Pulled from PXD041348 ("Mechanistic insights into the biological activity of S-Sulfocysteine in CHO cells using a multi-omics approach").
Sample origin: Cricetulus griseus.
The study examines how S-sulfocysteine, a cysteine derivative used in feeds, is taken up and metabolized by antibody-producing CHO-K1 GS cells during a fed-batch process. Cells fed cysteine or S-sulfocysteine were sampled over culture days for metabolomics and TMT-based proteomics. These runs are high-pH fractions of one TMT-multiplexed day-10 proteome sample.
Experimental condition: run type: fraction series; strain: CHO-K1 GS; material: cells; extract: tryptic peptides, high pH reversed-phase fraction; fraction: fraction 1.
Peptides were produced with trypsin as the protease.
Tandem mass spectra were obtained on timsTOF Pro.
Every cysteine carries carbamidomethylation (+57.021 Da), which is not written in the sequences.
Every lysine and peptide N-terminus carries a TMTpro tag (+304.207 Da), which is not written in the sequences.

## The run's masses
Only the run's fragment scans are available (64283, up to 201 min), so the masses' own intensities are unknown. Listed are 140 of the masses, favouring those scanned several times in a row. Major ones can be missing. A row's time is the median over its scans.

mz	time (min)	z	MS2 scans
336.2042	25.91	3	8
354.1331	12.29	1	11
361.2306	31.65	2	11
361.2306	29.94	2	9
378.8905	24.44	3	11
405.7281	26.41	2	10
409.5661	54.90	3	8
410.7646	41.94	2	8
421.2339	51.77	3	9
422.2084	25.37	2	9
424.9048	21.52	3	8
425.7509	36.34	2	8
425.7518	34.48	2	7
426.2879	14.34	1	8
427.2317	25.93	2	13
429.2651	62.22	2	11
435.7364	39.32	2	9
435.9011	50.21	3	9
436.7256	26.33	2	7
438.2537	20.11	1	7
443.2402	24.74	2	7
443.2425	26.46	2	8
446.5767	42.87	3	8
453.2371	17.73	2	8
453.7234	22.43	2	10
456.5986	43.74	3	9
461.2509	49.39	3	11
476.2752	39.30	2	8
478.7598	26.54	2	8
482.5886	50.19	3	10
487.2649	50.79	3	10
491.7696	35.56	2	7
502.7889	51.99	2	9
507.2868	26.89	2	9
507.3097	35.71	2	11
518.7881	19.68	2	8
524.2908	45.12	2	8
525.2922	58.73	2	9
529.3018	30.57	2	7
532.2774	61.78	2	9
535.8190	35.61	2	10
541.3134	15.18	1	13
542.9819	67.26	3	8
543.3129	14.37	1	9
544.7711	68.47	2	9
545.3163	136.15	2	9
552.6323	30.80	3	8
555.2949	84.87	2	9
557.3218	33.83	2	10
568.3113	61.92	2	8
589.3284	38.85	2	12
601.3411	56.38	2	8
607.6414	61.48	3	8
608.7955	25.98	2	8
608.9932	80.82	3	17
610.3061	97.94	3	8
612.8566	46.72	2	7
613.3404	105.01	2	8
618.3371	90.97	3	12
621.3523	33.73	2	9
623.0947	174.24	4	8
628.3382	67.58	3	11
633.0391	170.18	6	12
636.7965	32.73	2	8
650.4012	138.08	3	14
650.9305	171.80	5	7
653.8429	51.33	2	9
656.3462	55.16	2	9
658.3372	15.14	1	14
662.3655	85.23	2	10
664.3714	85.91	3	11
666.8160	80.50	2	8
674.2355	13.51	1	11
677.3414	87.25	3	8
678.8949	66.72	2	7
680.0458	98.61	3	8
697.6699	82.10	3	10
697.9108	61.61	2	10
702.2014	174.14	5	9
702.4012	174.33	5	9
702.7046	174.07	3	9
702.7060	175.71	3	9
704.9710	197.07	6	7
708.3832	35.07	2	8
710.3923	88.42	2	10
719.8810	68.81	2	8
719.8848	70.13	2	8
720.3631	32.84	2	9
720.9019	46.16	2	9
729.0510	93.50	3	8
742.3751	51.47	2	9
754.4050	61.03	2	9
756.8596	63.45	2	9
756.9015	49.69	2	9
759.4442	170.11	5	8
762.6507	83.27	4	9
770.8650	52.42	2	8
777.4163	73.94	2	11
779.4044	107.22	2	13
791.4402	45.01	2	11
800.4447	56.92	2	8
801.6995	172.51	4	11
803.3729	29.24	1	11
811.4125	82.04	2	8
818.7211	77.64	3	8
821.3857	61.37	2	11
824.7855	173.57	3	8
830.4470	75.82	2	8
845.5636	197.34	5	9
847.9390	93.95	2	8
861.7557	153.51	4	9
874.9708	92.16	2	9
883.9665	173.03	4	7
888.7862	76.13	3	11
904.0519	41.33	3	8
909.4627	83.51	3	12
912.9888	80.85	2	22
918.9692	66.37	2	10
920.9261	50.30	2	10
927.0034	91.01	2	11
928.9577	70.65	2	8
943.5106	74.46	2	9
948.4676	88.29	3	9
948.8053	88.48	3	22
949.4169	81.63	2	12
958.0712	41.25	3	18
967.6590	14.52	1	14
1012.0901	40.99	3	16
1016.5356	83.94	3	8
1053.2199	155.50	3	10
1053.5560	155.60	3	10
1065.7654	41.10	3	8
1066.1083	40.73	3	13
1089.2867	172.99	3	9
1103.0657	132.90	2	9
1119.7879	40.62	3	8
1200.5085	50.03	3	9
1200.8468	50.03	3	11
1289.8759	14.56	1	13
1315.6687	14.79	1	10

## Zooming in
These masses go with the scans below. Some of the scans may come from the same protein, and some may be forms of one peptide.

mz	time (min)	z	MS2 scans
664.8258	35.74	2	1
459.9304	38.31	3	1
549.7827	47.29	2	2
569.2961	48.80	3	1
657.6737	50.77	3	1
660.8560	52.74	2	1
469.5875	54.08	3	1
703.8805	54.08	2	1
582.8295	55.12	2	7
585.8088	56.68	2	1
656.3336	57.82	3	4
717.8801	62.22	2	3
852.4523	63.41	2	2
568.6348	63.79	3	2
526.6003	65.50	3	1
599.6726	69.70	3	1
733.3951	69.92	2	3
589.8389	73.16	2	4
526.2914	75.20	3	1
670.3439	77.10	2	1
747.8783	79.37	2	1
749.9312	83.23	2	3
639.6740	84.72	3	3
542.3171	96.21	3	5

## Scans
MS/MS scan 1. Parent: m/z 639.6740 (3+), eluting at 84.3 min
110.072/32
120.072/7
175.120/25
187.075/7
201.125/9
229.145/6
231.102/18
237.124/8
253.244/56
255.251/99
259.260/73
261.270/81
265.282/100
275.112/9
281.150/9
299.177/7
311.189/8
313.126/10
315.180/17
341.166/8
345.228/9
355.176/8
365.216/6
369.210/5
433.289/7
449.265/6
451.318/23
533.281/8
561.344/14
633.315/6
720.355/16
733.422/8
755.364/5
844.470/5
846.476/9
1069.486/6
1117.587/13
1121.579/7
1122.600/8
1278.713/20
Putative peptide: QQVEGLTHSLESER
Certainty: 0.90
Protein: Nuclear mitotic apparatus protein 1 isoform X2 (Numa1, A0A9J7JDF8)
Ions assigned: 110.072 [imm(H)]; 175.120 [y1]; 633.315 [y5]; 720.355 [y6]; 846.476 [b5]

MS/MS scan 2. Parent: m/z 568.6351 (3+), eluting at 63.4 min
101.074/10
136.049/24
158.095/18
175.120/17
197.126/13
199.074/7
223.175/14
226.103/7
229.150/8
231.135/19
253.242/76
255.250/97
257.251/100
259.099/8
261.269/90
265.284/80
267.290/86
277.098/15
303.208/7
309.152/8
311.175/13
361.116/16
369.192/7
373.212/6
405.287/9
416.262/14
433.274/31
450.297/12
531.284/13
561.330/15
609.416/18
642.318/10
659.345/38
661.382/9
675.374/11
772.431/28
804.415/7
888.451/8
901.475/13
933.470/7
Putative peptide: QQNQELQDQLR
Certainty: 0.99
Protein: Nuclear mitotic apparatus protein 1 isoform X2 (Numa1, A0A9J7JDF8)
Ions assigned: 158.095 [y1-NH3]; 175.120 [y1]; 416.262 [y3]; 433.274 [b1]; 531.284 [y4]; 561.330 [b2]; 642.318 [y5-NH3]; 659.345 [y5]; 675.374 [b3]; 772.431 [y6]; 901.475 [y7]

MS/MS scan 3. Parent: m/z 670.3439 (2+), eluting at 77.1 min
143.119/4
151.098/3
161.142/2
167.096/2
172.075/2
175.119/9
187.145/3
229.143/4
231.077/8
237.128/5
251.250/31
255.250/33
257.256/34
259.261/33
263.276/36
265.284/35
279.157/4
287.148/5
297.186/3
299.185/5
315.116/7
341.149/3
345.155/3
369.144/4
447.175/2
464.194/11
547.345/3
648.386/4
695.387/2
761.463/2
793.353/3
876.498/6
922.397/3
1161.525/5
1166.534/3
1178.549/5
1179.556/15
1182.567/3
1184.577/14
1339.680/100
Putative peptide: IETLDCER
Certainty: 0.90
Protein: Nuclear mitotic apparatus protein 1 isoform X2 (Numa1, A0A9J7JDF8)
Ions assigned: 175.119 [y1]; 464.194 [y3]; 547.345 [b2]; 648.386 [b3]; 761.463 [b4]; 793.353 [y6]; 876.498 [b5]; 922.397 [y7]; 1339.680 [precursor]

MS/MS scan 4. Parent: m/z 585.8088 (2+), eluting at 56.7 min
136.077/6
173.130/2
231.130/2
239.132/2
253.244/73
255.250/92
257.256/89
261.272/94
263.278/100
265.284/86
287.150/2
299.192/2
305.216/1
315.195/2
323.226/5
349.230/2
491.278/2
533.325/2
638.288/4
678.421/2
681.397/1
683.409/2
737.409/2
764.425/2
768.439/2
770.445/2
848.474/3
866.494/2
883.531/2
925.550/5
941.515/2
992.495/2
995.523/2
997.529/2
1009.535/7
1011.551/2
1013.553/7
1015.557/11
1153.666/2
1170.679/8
Putative peptide: unassigned

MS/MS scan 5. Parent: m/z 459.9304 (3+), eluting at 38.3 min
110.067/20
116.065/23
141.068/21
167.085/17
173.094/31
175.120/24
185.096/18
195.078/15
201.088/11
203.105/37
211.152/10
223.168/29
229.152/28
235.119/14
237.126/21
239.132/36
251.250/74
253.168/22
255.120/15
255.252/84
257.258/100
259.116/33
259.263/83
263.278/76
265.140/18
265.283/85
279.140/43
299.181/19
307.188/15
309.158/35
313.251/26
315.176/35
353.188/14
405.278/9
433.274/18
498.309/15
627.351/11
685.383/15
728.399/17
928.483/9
Putative peptide: QAETEALRR
Certainty: 0.55
Protein: Nuclear mitotic apparatus protein 1 isoform X2 (Numa1, A0A9J7JDF8), if the peptide is right
Ions assigned: 175.120 [y1]; 405.278 [a1]; 433.274 [b1]; 498.309 [y4-NH3]; 627.351 [y5-NH3]; 728.399 [y6-NH3]; 928.483 [y8-NH3]

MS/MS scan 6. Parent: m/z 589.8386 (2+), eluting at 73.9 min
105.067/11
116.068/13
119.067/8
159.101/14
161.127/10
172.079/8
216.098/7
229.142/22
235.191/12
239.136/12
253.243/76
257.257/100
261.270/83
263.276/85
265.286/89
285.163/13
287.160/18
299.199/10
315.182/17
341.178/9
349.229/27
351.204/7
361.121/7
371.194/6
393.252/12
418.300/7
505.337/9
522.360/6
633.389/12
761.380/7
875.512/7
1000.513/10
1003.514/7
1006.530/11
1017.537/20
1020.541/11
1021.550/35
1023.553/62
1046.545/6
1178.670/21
Putative peptide: LSQLEER
Certainty: 0.85
Protein: Nuclear mitotic apparatus protein 1 isoform X2 (Numa1, A0A9J7JDF8)
Ions assigned: 418.300 [b1]; 505.337 [b2]; 633.389 [b3]; 761.380 [y6]; 875.512 [b5]; 1178.670 [precursor]

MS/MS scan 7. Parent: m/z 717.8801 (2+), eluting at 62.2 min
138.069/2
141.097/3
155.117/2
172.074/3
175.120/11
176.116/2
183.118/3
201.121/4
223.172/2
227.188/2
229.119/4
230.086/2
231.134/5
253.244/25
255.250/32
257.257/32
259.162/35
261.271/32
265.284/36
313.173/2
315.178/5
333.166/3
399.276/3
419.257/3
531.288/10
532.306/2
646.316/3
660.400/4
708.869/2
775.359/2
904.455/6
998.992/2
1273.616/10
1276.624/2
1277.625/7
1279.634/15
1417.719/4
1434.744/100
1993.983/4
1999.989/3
Putative peptide: NLQEDNLER
Certainty: 0.90
Protein: Transmembrane p24 trafficking protein 1 (A0A8C2MNP6)
Ions assigned: 175.120 [y1]; 419.257 [b1]; 531.288 [y4]; 646.316 [y5]; 660.400 [b3]; 708.869 [precursor-H2O++]; 775.359 [y6]; 1434.744 [precursor]

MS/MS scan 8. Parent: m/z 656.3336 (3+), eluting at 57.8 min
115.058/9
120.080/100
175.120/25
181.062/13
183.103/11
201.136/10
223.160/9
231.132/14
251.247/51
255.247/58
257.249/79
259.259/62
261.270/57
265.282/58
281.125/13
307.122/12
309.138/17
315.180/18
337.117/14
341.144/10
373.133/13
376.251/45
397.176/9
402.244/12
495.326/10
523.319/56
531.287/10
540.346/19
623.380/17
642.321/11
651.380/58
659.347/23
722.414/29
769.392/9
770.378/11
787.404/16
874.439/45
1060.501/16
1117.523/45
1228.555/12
Putative peptide: AFQAQGGESQQEVQR
Certainty: 0.99
Protein: Nuclear mitotic apparatus protein 1 isoform X2 (Numa1, A0A9J7JDF8)
Ions assigned: 120.080 [imm(F)]; 175.120 [y1]; 376.251 [b1]; 402.244 [y3]; 495.326 [a2]; 523.319 [b2]; 531.287 [y4]; 623.380 [a3]; 642.321 [y5-NH3]; 651.380 [b3]; 659.347 [y5]; 722.414 [b4]; 769.392 [y6-H2O]; 770.378 [y6-NH3]; 787.404 [y6]; 874.439 [y7]; 1060.501 [y9]; 1117.523 [y10]; 1228.555 [y11-NH3]

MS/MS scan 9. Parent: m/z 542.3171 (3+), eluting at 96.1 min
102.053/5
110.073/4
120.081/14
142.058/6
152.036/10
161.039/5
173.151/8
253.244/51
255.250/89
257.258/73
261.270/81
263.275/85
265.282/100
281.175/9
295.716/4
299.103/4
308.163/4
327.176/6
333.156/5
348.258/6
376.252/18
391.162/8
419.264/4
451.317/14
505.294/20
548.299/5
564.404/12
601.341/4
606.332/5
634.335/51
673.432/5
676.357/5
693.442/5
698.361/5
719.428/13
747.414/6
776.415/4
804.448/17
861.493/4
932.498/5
Putative peptide: AEELGQELK
Certainty: 0.99
Protein: Nuclear mitotic apparatus protein 1 isoform X2 (Numa1, A0A9J7JDF8)
Ions assigned: 348.258 [a1]; 376.252 [b1]; 451.317 [y1]; 505.294 [b2]; 564.404 [y2]; 606.332 [a3]; 634.335 [b3]; 693.442 [y3]; 719.428 [a4]; 747.414 [b4]; 804.448 [b5]; 861.493 [y5-NH3]; 932.498 [b6]

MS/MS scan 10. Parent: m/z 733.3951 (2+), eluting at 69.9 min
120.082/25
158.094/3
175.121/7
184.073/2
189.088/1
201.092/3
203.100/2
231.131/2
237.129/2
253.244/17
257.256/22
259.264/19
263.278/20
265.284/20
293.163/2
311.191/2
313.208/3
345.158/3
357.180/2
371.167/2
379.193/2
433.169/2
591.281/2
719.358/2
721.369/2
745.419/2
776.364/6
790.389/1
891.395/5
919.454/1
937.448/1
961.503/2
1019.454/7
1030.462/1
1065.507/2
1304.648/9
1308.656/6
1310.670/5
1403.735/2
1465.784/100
Putative peptide: AESESEQLIR
Certainty: 0.90
Protein: Nuclear mitotic apparatus protein 1 isoform X2 (Numa1, A0A9J7JDF8)
Ions assigned: 158.094 [y1-NH3]; 175.121 [y1]; 721.369 [b4]; 745.419 [y6]; 790.389 [b5-H2O]; 937.448 [b6]; 961.503 [y8]; 1065.507 [b7]; 1465.784 [precursor]

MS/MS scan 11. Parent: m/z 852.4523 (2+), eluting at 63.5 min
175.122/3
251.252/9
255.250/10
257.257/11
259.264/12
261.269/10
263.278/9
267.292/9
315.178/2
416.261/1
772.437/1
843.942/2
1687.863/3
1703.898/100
The same neutral mass as scan 2, in a different charge state and at about the same time. Recurring here: scan 2's y1, y3 and y6.
Putative peptide: QQNQELQDQLR
Certainty: 0.90
Protein: Nuclear mitotic apparatus protein 1 isoform X2 (Numa1, A0A9J7JDF8)
Ions assigned: 175.122 [y1]; 416.261 [y3]; 772.437 [y6]; 843.942 [precursor-NH3++]; 1703.898 [precursor]

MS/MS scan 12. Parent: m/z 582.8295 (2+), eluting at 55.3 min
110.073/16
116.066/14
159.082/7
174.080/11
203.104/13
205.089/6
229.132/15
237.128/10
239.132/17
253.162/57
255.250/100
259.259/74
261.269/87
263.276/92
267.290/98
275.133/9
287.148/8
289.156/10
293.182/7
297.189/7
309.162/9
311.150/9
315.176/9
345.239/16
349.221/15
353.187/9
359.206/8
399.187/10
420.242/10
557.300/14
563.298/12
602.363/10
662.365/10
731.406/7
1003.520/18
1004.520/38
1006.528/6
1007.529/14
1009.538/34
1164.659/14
Putative peptide: EEVTINR
Certainty: 0.30
Alternatives: EEVQSLR (confidence 0.15)
Ions assigned (first sequence): 563.298 [b2]; 602.363 [y5]; 662.365 [b3]; 731.406 [y6]; 1164.659 [precursor]

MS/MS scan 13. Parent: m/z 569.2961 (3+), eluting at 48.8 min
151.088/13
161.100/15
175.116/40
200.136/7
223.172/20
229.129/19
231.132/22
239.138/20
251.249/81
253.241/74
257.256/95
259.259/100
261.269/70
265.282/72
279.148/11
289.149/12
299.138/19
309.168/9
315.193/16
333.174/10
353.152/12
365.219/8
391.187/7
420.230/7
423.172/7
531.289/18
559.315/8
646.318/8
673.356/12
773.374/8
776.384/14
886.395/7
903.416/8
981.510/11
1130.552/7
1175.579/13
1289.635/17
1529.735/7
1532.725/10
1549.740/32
Relative to scan 7, the neutral mass is about 271.12 Da heavier. The peaks in common include scan 7's y1, y4 and y5.
Putative peptide: DRNLQEDNLER
Certainty: 0.90
Protein: Transmembrane p24 trafficking protein 1 (A0A8C2MNP6)
Ions assigned: 175.116 [y1]; 531.289 [y4]; 559.315 [b2-NH3]; 646.318 [y5]; 673.356 [b3-NH3]; 886.395 [y7-NH3]; 903.416 [y7]; 1130.552 [y9]; 1175.579 [b7]; 1289.635 [b8]

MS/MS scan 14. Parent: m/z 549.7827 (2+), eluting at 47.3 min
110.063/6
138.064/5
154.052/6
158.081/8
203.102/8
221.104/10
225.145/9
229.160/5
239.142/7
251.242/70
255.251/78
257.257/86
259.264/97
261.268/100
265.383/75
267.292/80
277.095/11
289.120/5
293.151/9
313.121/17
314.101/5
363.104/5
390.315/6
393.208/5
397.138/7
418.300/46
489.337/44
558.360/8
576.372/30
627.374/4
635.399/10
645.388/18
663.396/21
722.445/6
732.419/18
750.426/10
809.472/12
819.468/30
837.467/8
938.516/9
Putative peptide: IASSSSEN
Certainty: 0.99
Protein: Nuclear mitotic apparatus protein 1 isoform X2 (Numa1, A0A9J7JDF8)
Ions assigned: 418.300 [b1]; 489.337 [b2]; 558.360 [b3-H2O]; 576.372 [b3]; 645.388 [b4-H2O]; 663.396 [b4]; 732.419 [b5-H2O]; 750.426 [b5]; 809.472 [a6]; 819.468 [b6-H2O]; 837.467 [b6]

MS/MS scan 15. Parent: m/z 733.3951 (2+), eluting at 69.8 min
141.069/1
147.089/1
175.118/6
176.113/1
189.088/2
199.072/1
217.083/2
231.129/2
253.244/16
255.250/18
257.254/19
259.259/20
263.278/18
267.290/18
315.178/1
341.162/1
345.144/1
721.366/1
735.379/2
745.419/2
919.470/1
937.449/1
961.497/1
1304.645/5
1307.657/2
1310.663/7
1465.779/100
Same precursor as scan 10 and at about the same time. Shared peaks include scan 10's b4, b6, y1, y6 and y8.
Putative peptide: AESESEQLIR
Certainty: 0.90
Protein: Nuclear mitotic apparatus protein 1 isoform X2 (Numa1, A0A9J7JDF8)
Ions assigned: 175.118 [y1]; 721.366 [b4]; 745.419 [y6]; 937.449 [b6]; 961.497 [y8]; 1465.779 [precursor]

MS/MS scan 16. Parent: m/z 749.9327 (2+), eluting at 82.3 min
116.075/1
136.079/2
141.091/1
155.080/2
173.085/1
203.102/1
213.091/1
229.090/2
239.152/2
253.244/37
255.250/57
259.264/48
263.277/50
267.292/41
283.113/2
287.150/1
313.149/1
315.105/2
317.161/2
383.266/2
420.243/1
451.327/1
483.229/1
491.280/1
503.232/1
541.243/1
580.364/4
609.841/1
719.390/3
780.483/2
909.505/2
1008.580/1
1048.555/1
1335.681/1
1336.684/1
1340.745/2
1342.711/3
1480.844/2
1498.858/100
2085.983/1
Putative peptide: DAVESIEK
Certainty: 0.90
Protein: alpha-1,2-Mannosidase (I79_007507, G3HAP9)
Ions assigned: 420.243 [b1]; 451.327 [y1]; 491.280 [b2]; 580.364 [y2]; 719.390 [b4]; 780.483 [y4]; 1008.580 [y6]; 1048.555 [b7]; 1498.858 [precursor]

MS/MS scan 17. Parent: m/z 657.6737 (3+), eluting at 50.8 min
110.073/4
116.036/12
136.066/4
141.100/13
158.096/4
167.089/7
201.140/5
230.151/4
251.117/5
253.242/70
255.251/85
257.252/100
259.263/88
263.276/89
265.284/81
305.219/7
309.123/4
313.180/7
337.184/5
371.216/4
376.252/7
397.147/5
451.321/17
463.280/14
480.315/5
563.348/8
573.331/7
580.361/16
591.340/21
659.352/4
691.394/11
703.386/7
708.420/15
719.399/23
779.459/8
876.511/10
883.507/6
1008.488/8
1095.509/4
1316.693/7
Putative peptide: ASQQCESPAQEK
Certainty: 0.99
Protein: Nuclear mitotic apparatus protein 1 isoform X2 (Numa1, A0A9J7JDF8)
Ions assigned: 376.252 [b1]; 451.321 [y1]; 463.280 [b2]; 563.348 [a3]; 573.331 [b3-H2O]; 580.361 [y2]; 591.340 [b3]; 691.394 [y3-NH3]; 708.420 [y3]; 719.399 [b4]; 779.459 [y4]; 876.511 [y5]; 1008.488 [b6]; 1095.509 [b7]

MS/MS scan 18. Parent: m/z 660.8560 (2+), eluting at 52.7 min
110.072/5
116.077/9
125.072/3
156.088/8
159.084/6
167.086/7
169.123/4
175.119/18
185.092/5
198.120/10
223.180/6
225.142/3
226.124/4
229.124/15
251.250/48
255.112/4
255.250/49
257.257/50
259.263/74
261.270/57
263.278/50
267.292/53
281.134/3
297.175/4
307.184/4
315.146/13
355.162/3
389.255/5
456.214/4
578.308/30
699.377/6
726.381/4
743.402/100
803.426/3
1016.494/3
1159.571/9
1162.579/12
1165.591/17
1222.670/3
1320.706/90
Putative peptide: TGDPQETLR
Certainty: 0.98
Protein: Nuclear mitotic apparatus protein 1 isoform X2 (Numa1, A0A9J7JDF8)
Ions assigned: 175.119 [y1]; 355.162 [int. PQE]; 389.255 [y3]; 578.308 [b3]; 726.381 [y6-NH3]; 743.402 [y6]; 803.426 [b5]; 1016.494 [b7-NH3]; 1320.706 [precursor]

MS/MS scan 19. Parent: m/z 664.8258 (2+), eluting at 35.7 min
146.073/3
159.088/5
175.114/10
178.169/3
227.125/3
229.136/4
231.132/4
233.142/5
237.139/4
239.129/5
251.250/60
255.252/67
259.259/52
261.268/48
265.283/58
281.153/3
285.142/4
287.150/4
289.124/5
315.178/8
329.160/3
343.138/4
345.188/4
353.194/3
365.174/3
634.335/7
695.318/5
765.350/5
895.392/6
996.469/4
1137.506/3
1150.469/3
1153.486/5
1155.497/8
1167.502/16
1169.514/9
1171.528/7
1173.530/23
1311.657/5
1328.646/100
Putative peptide: EEAMSGSASR
Certainty: 0.90
Protein: Phosphatase and actin regulator 4 (Phactr4, A0A8C2MUL5)
Ions assigned: 239.129 [y5++]; 315.178 [y3-H2O]; 634.335 [b3]; 695.318 [y7]; 895.392 [y9]; 996.469 [b7]; 1328.646 [precursor]

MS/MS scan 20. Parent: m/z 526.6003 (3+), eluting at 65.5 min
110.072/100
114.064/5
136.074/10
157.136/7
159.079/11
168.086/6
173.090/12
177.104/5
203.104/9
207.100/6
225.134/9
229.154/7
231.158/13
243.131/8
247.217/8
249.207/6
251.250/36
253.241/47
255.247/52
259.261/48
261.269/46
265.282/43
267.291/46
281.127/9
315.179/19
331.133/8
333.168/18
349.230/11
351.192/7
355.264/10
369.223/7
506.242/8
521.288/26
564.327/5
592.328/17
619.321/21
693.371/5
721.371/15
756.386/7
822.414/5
Putative peptide: TDAETHLAEMR
Certainty: 0.99
Protein: Nuclear mitotic apparatus protein 1 isoform X2 (Numa1, A0A9J7JDF8)
Ions assigned: 110.072 [imm(H)]; 506.242 [y4]; 521.288 [b2]; 564.327 [a3]; 592.328 [b3]; 619.321 [y5]; 693.371 [a4]; 721.371 [b4]; 756.386 [y6]; 822.414 [b5]

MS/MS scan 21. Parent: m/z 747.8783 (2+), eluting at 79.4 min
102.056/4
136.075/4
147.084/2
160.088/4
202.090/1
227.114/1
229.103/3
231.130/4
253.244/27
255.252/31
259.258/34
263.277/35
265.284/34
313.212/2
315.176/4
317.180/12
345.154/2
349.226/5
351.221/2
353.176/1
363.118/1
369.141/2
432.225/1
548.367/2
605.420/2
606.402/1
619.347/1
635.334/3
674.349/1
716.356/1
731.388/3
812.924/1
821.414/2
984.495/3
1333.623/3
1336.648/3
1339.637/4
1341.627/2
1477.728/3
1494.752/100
Putative peptide: ESNWLEEQR
Certainty: 0.90
Protein: Nuclear mitotic apparatus protein 1 isoform X2 (Numa1, A0A9J7JDF8)
Ions assigned: 102.056 [imm(E)]; 432.225 [y3]; 635.334 [b3]; 674.349 [y5]; 821.414 [b4]; 1494.752 [precursor]

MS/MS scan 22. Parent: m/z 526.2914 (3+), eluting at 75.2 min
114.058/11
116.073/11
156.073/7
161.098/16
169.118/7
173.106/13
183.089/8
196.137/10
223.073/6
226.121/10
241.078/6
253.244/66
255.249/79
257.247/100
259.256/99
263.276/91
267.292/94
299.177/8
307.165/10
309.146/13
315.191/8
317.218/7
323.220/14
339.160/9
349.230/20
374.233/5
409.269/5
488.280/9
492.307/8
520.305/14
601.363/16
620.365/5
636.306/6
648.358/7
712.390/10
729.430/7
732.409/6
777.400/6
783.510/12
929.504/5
Putative peptide: SQQEAQLLAER
Certainty: 0.90
Protein: Nuclear mitotic apparatus protein 1 isoform X2 (Numa1, A0A9J7JDF8)
Ions assigned: 488.280 [y4]; 492.307 [a2]; 520.305 [b2]; 601.363 [y5]; 620.365 [a3]; 648.358 [b3]; 712.390 [y6-NH3]; 729.430 [y6]; 777.400 [b4]; 929.504 [y8]

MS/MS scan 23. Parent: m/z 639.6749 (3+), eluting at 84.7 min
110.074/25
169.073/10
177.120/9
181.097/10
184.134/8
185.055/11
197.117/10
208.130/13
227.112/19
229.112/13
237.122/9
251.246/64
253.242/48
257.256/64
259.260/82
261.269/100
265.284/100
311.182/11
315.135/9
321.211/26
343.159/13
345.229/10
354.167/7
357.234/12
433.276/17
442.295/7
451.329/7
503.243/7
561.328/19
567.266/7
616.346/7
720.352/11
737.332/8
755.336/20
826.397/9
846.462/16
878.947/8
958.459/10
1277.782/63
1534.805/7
Putative peptide: QQVEGLTHSLESER
Certainty: 0.90
Protein: Nuclear mitotic apparatus protein 1 isoform X2 (Numa1, A0A9J7JDF8)
Ions assigned: 110.074 [imm(H)]; 433.276 [b1]; 561.328 [b2]; 720.352 [y6]; 846.462 [b5]; 958.459 [y8]

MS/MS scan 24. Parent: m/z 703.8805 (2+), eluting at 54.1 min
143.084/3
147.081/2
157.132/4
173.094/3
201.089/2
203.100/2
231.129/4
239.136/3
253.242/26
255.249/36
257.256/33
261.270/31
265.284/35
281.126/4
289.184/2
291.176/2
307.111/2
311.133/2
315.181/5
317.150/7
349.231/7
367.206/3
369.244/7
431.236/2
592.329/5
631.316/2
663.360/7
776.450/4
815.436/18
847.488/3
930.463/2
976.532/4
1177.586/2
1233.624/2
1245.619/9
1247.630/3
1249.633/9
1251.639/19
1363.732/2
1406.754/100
Putative peptide: TADALAEQQR
Certainty: 0.90
Protein: Nuclear mitotic apparatus protein 1 isoform X2 (Numa1, A0A9J7JDF8)
Ions assigned: 431.236 [y3]; 592.329 [b3]; 631.316 [y5]; 663.360 [b4]; 776.450 [b5]; 815.436 [y7]; 847.488 [b6]; 930.463 [y8]; 976.532 [b7]; 1406.754 [precursor]

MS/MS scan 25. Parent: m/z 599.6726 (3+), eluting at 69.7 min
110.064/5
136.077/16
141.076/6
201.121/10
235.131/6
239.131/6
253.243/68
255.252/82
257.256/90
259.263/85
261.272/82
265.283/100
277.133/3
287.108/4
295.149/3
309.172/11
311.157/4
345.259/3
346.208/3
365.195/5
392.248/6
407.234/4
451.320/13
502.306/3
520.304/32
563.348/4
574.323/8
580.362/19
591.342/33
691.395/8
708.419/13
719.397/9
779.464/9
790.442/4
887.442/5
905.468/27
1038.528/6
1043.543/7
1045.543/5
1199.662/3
Putative peptide: SQAQADLAQEK
Certainty: 0.99
Protein: Nuclear mitotic apparatus protein 1 isoform X2 (Numa1, A0A9J7JDF8)
Ions assigned: 392.248 [b1]; 451.320 [y1]; 520.304 [b2]; 563.348 [a3]; 574.323 [b3-NH3]; 580.362 [y2]; 591.342 [b3]; 691.395 [y3-NH3]; 708.419 [y3]; 719.397 [b4]; 779.464 [y4]; 790.442 [b5]; 887.442 [b6-H2O]; 905.468 [b6]

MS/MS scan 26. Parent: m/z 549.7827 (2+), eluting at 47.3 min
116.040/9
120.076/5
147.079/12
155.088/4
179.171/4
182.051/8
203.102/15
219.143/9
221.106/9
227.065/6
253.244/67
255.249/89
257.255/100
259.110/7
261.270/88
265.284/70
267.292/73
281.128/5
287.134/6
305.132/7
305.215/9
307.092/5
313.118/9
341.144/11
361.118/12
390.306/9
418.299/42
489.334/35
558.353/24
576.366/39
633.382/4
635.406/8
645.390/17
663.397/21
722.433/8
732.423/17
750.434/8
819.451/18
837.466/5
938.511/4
The same precursor as scan 14 and at about the same time. Recurring here: that scan's b1, b2, b3, b4, b5 and b6.
Putative peptide: IASSSSEN
Certainty: 0.99
Protein: Nuclear mitotic apparatus protein 1 isoform X2 (Numa1, A0A9J7JDF8)
Ions assigned: 305.215 [intact tag]; 390.306 [a1]; 418.299 [b1]; 489.334 [b2]; 558.353 [b3-H2O]; 576.366 [b3]; 635.406 [a4]; 645.390 [b4-H2O]; 663.397 [b4]; 722.433 [a5]; 732.423 [b5-H2O]; 750.434 [b5]; 819.451 [b6-H2O]; 837.466 [b6]

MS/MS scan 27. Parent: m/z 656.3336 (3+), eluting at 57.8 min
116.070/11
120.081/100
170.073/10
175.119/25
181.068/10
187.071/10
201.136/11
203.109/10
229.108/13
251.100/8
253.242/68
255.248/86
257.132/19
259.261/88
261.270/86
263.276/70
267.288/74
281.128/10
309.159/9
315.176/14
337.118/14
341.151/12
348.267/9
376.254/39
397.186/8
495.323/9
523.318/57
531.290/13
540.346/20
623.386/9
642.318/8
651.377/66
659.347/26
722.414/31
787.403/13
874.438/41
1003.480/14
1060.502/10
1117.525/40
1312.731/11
Same precursor as scan 8 and at about the same time. The peaks in common include scan 8's b4, y1, y4, y5, y6, y7, y9 and y10.
Putative peptide: AFQAQGGESQQEVQR
Certainty: 0.99
Protein: Nuclear mitotic apparatus protein 1 isoform X2 (Numa1, A0A9J7JDF8)
Ions assigned: 120.081 [imm(F)]; 175.119 [y1]; 187.071 [int. GE]; 376.254 [b1]; 495.323 [a2]; 523.318 [b2]; 531.290 [y4]; 623.386 [a3]; 642.318 [y5-NH3]; 651.377 [b3]; 659.347 [y5]; 722.414 [b4]; 787.403 [y6]; 874.438 [y7]; 1003.480 [y8]; 1060.502 [y9]; 1117.525 [y10]

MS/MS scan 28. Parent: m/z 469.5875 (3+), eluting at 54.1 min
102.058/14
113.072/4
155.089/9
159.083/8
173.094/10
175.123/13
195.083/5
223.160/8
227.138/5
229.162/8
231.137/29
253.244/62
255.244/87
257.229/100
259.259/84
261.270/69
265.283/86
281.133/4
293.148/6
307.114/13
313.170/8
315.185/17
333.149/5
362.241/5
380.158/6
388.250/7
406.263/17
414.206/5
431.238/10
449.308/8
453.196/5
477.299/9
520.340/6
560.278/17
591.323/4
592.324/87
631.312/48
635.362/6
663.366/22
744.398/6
Same neutral mass as scan 24, at another charge and at about the same time. Shared peaks include scan 24's b3, b4, y3 and y5.
Putative peptide: TADALAEQQR
Certainty: 0.99
Protein: Nuclear mitotic apparatus protein 1 isoform X2 (Numa1, A0A9J7JDF8)
Ions assigned: 406.263 [b1]; 414.206 [y3-NH3]; 431.238 [y3]; 449.308 [a2]; 477.299 [b2]; 560.278 [y4]; 592.324 [b3]; 631.312 [y5]; 663.366 [b4]; 744.398 [y6]

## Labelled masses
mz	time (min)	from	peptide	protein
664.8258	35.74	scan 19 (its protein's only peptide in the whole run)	EEAMSGSASR	Phactr4 (rests on one peptide)
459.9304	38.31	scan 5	QAETEALRR (uncertain)	Numa1, if the peptide is right
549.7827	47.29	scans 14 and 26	IASSSSEN	Numa1
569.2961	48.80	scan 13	DRNLQEDNLER	Transmembrane p24 trafficking protein 1 (A0A8C2MNP6)
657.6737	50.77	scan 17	ASQQCESPAQEK	Numa1
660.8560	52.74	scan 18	TGDPQETLR	Numa1
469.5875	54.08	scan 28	TADALAEQQR	Numa1
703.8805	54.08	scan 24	TADALAEQQR	Numa1
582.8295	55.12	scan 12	EEVTINR (only a guess)	-
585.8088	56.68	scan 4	unknown	-
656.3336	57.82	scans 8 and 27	AFQAQGGESQQEVQR	Numa1
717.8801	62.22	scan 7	NLQEDNLER	Transmembrane p24 trafficking protein 1 (A0A8C2MNP6)
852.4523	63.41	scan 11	QQNQELQDQLR	Numa1
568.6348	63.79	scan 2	QQNQELQDQLR	Numa1
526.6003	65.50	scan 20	TDAETHLAEMR	Numa1
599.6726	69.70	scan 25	SQAQADLAQEK	Numa1
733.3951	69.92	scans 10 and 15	AESESEQLIR	Numa1
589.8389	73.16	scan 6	LSQLEER	Numa1
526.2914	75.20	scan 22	SQQEAQLLAER	Numa1
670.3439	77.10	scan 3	IETLDCER	Numa1
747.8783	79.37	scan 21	ESNWLEEQR	Numa1
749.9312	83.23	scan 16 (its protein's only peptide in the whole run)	DAVESIEK	alpha-1,2-Mannosidase (G3HAP9) (rests on one peptide)
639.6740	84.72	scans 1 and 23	QQVEGLTHSLESER	Numa1
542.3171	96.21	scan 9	AEELGQELK	Numa1

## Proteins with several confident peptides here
- Scans 1, 2, 3, 6, 8, 9, 10, 11, 14, 15, 17, 18, 20, 21, 22, 23, 24, 25, 26, 27 and 28: 15 peptides of Nuclear mitotic apparatus protein 1 isoform X2 (Numa1, A0A9J7JDF8). These scans cover residues 185-192, 385-403, 434-452, 720-729, 794-803, 938-946, 1004-1014, 1141-1154, 1322-1330, 1485-1495, 1574-1588, 1626-1636 and 1957-1965 of its 2110 residues. Scan 5 may belong here too.
- Scans 7 and 13: 2 peptides of Transmembrane p24 trafficking protein 1 (A0A8C2MNP6). These scans cover residues 182-192 of its 227 residues.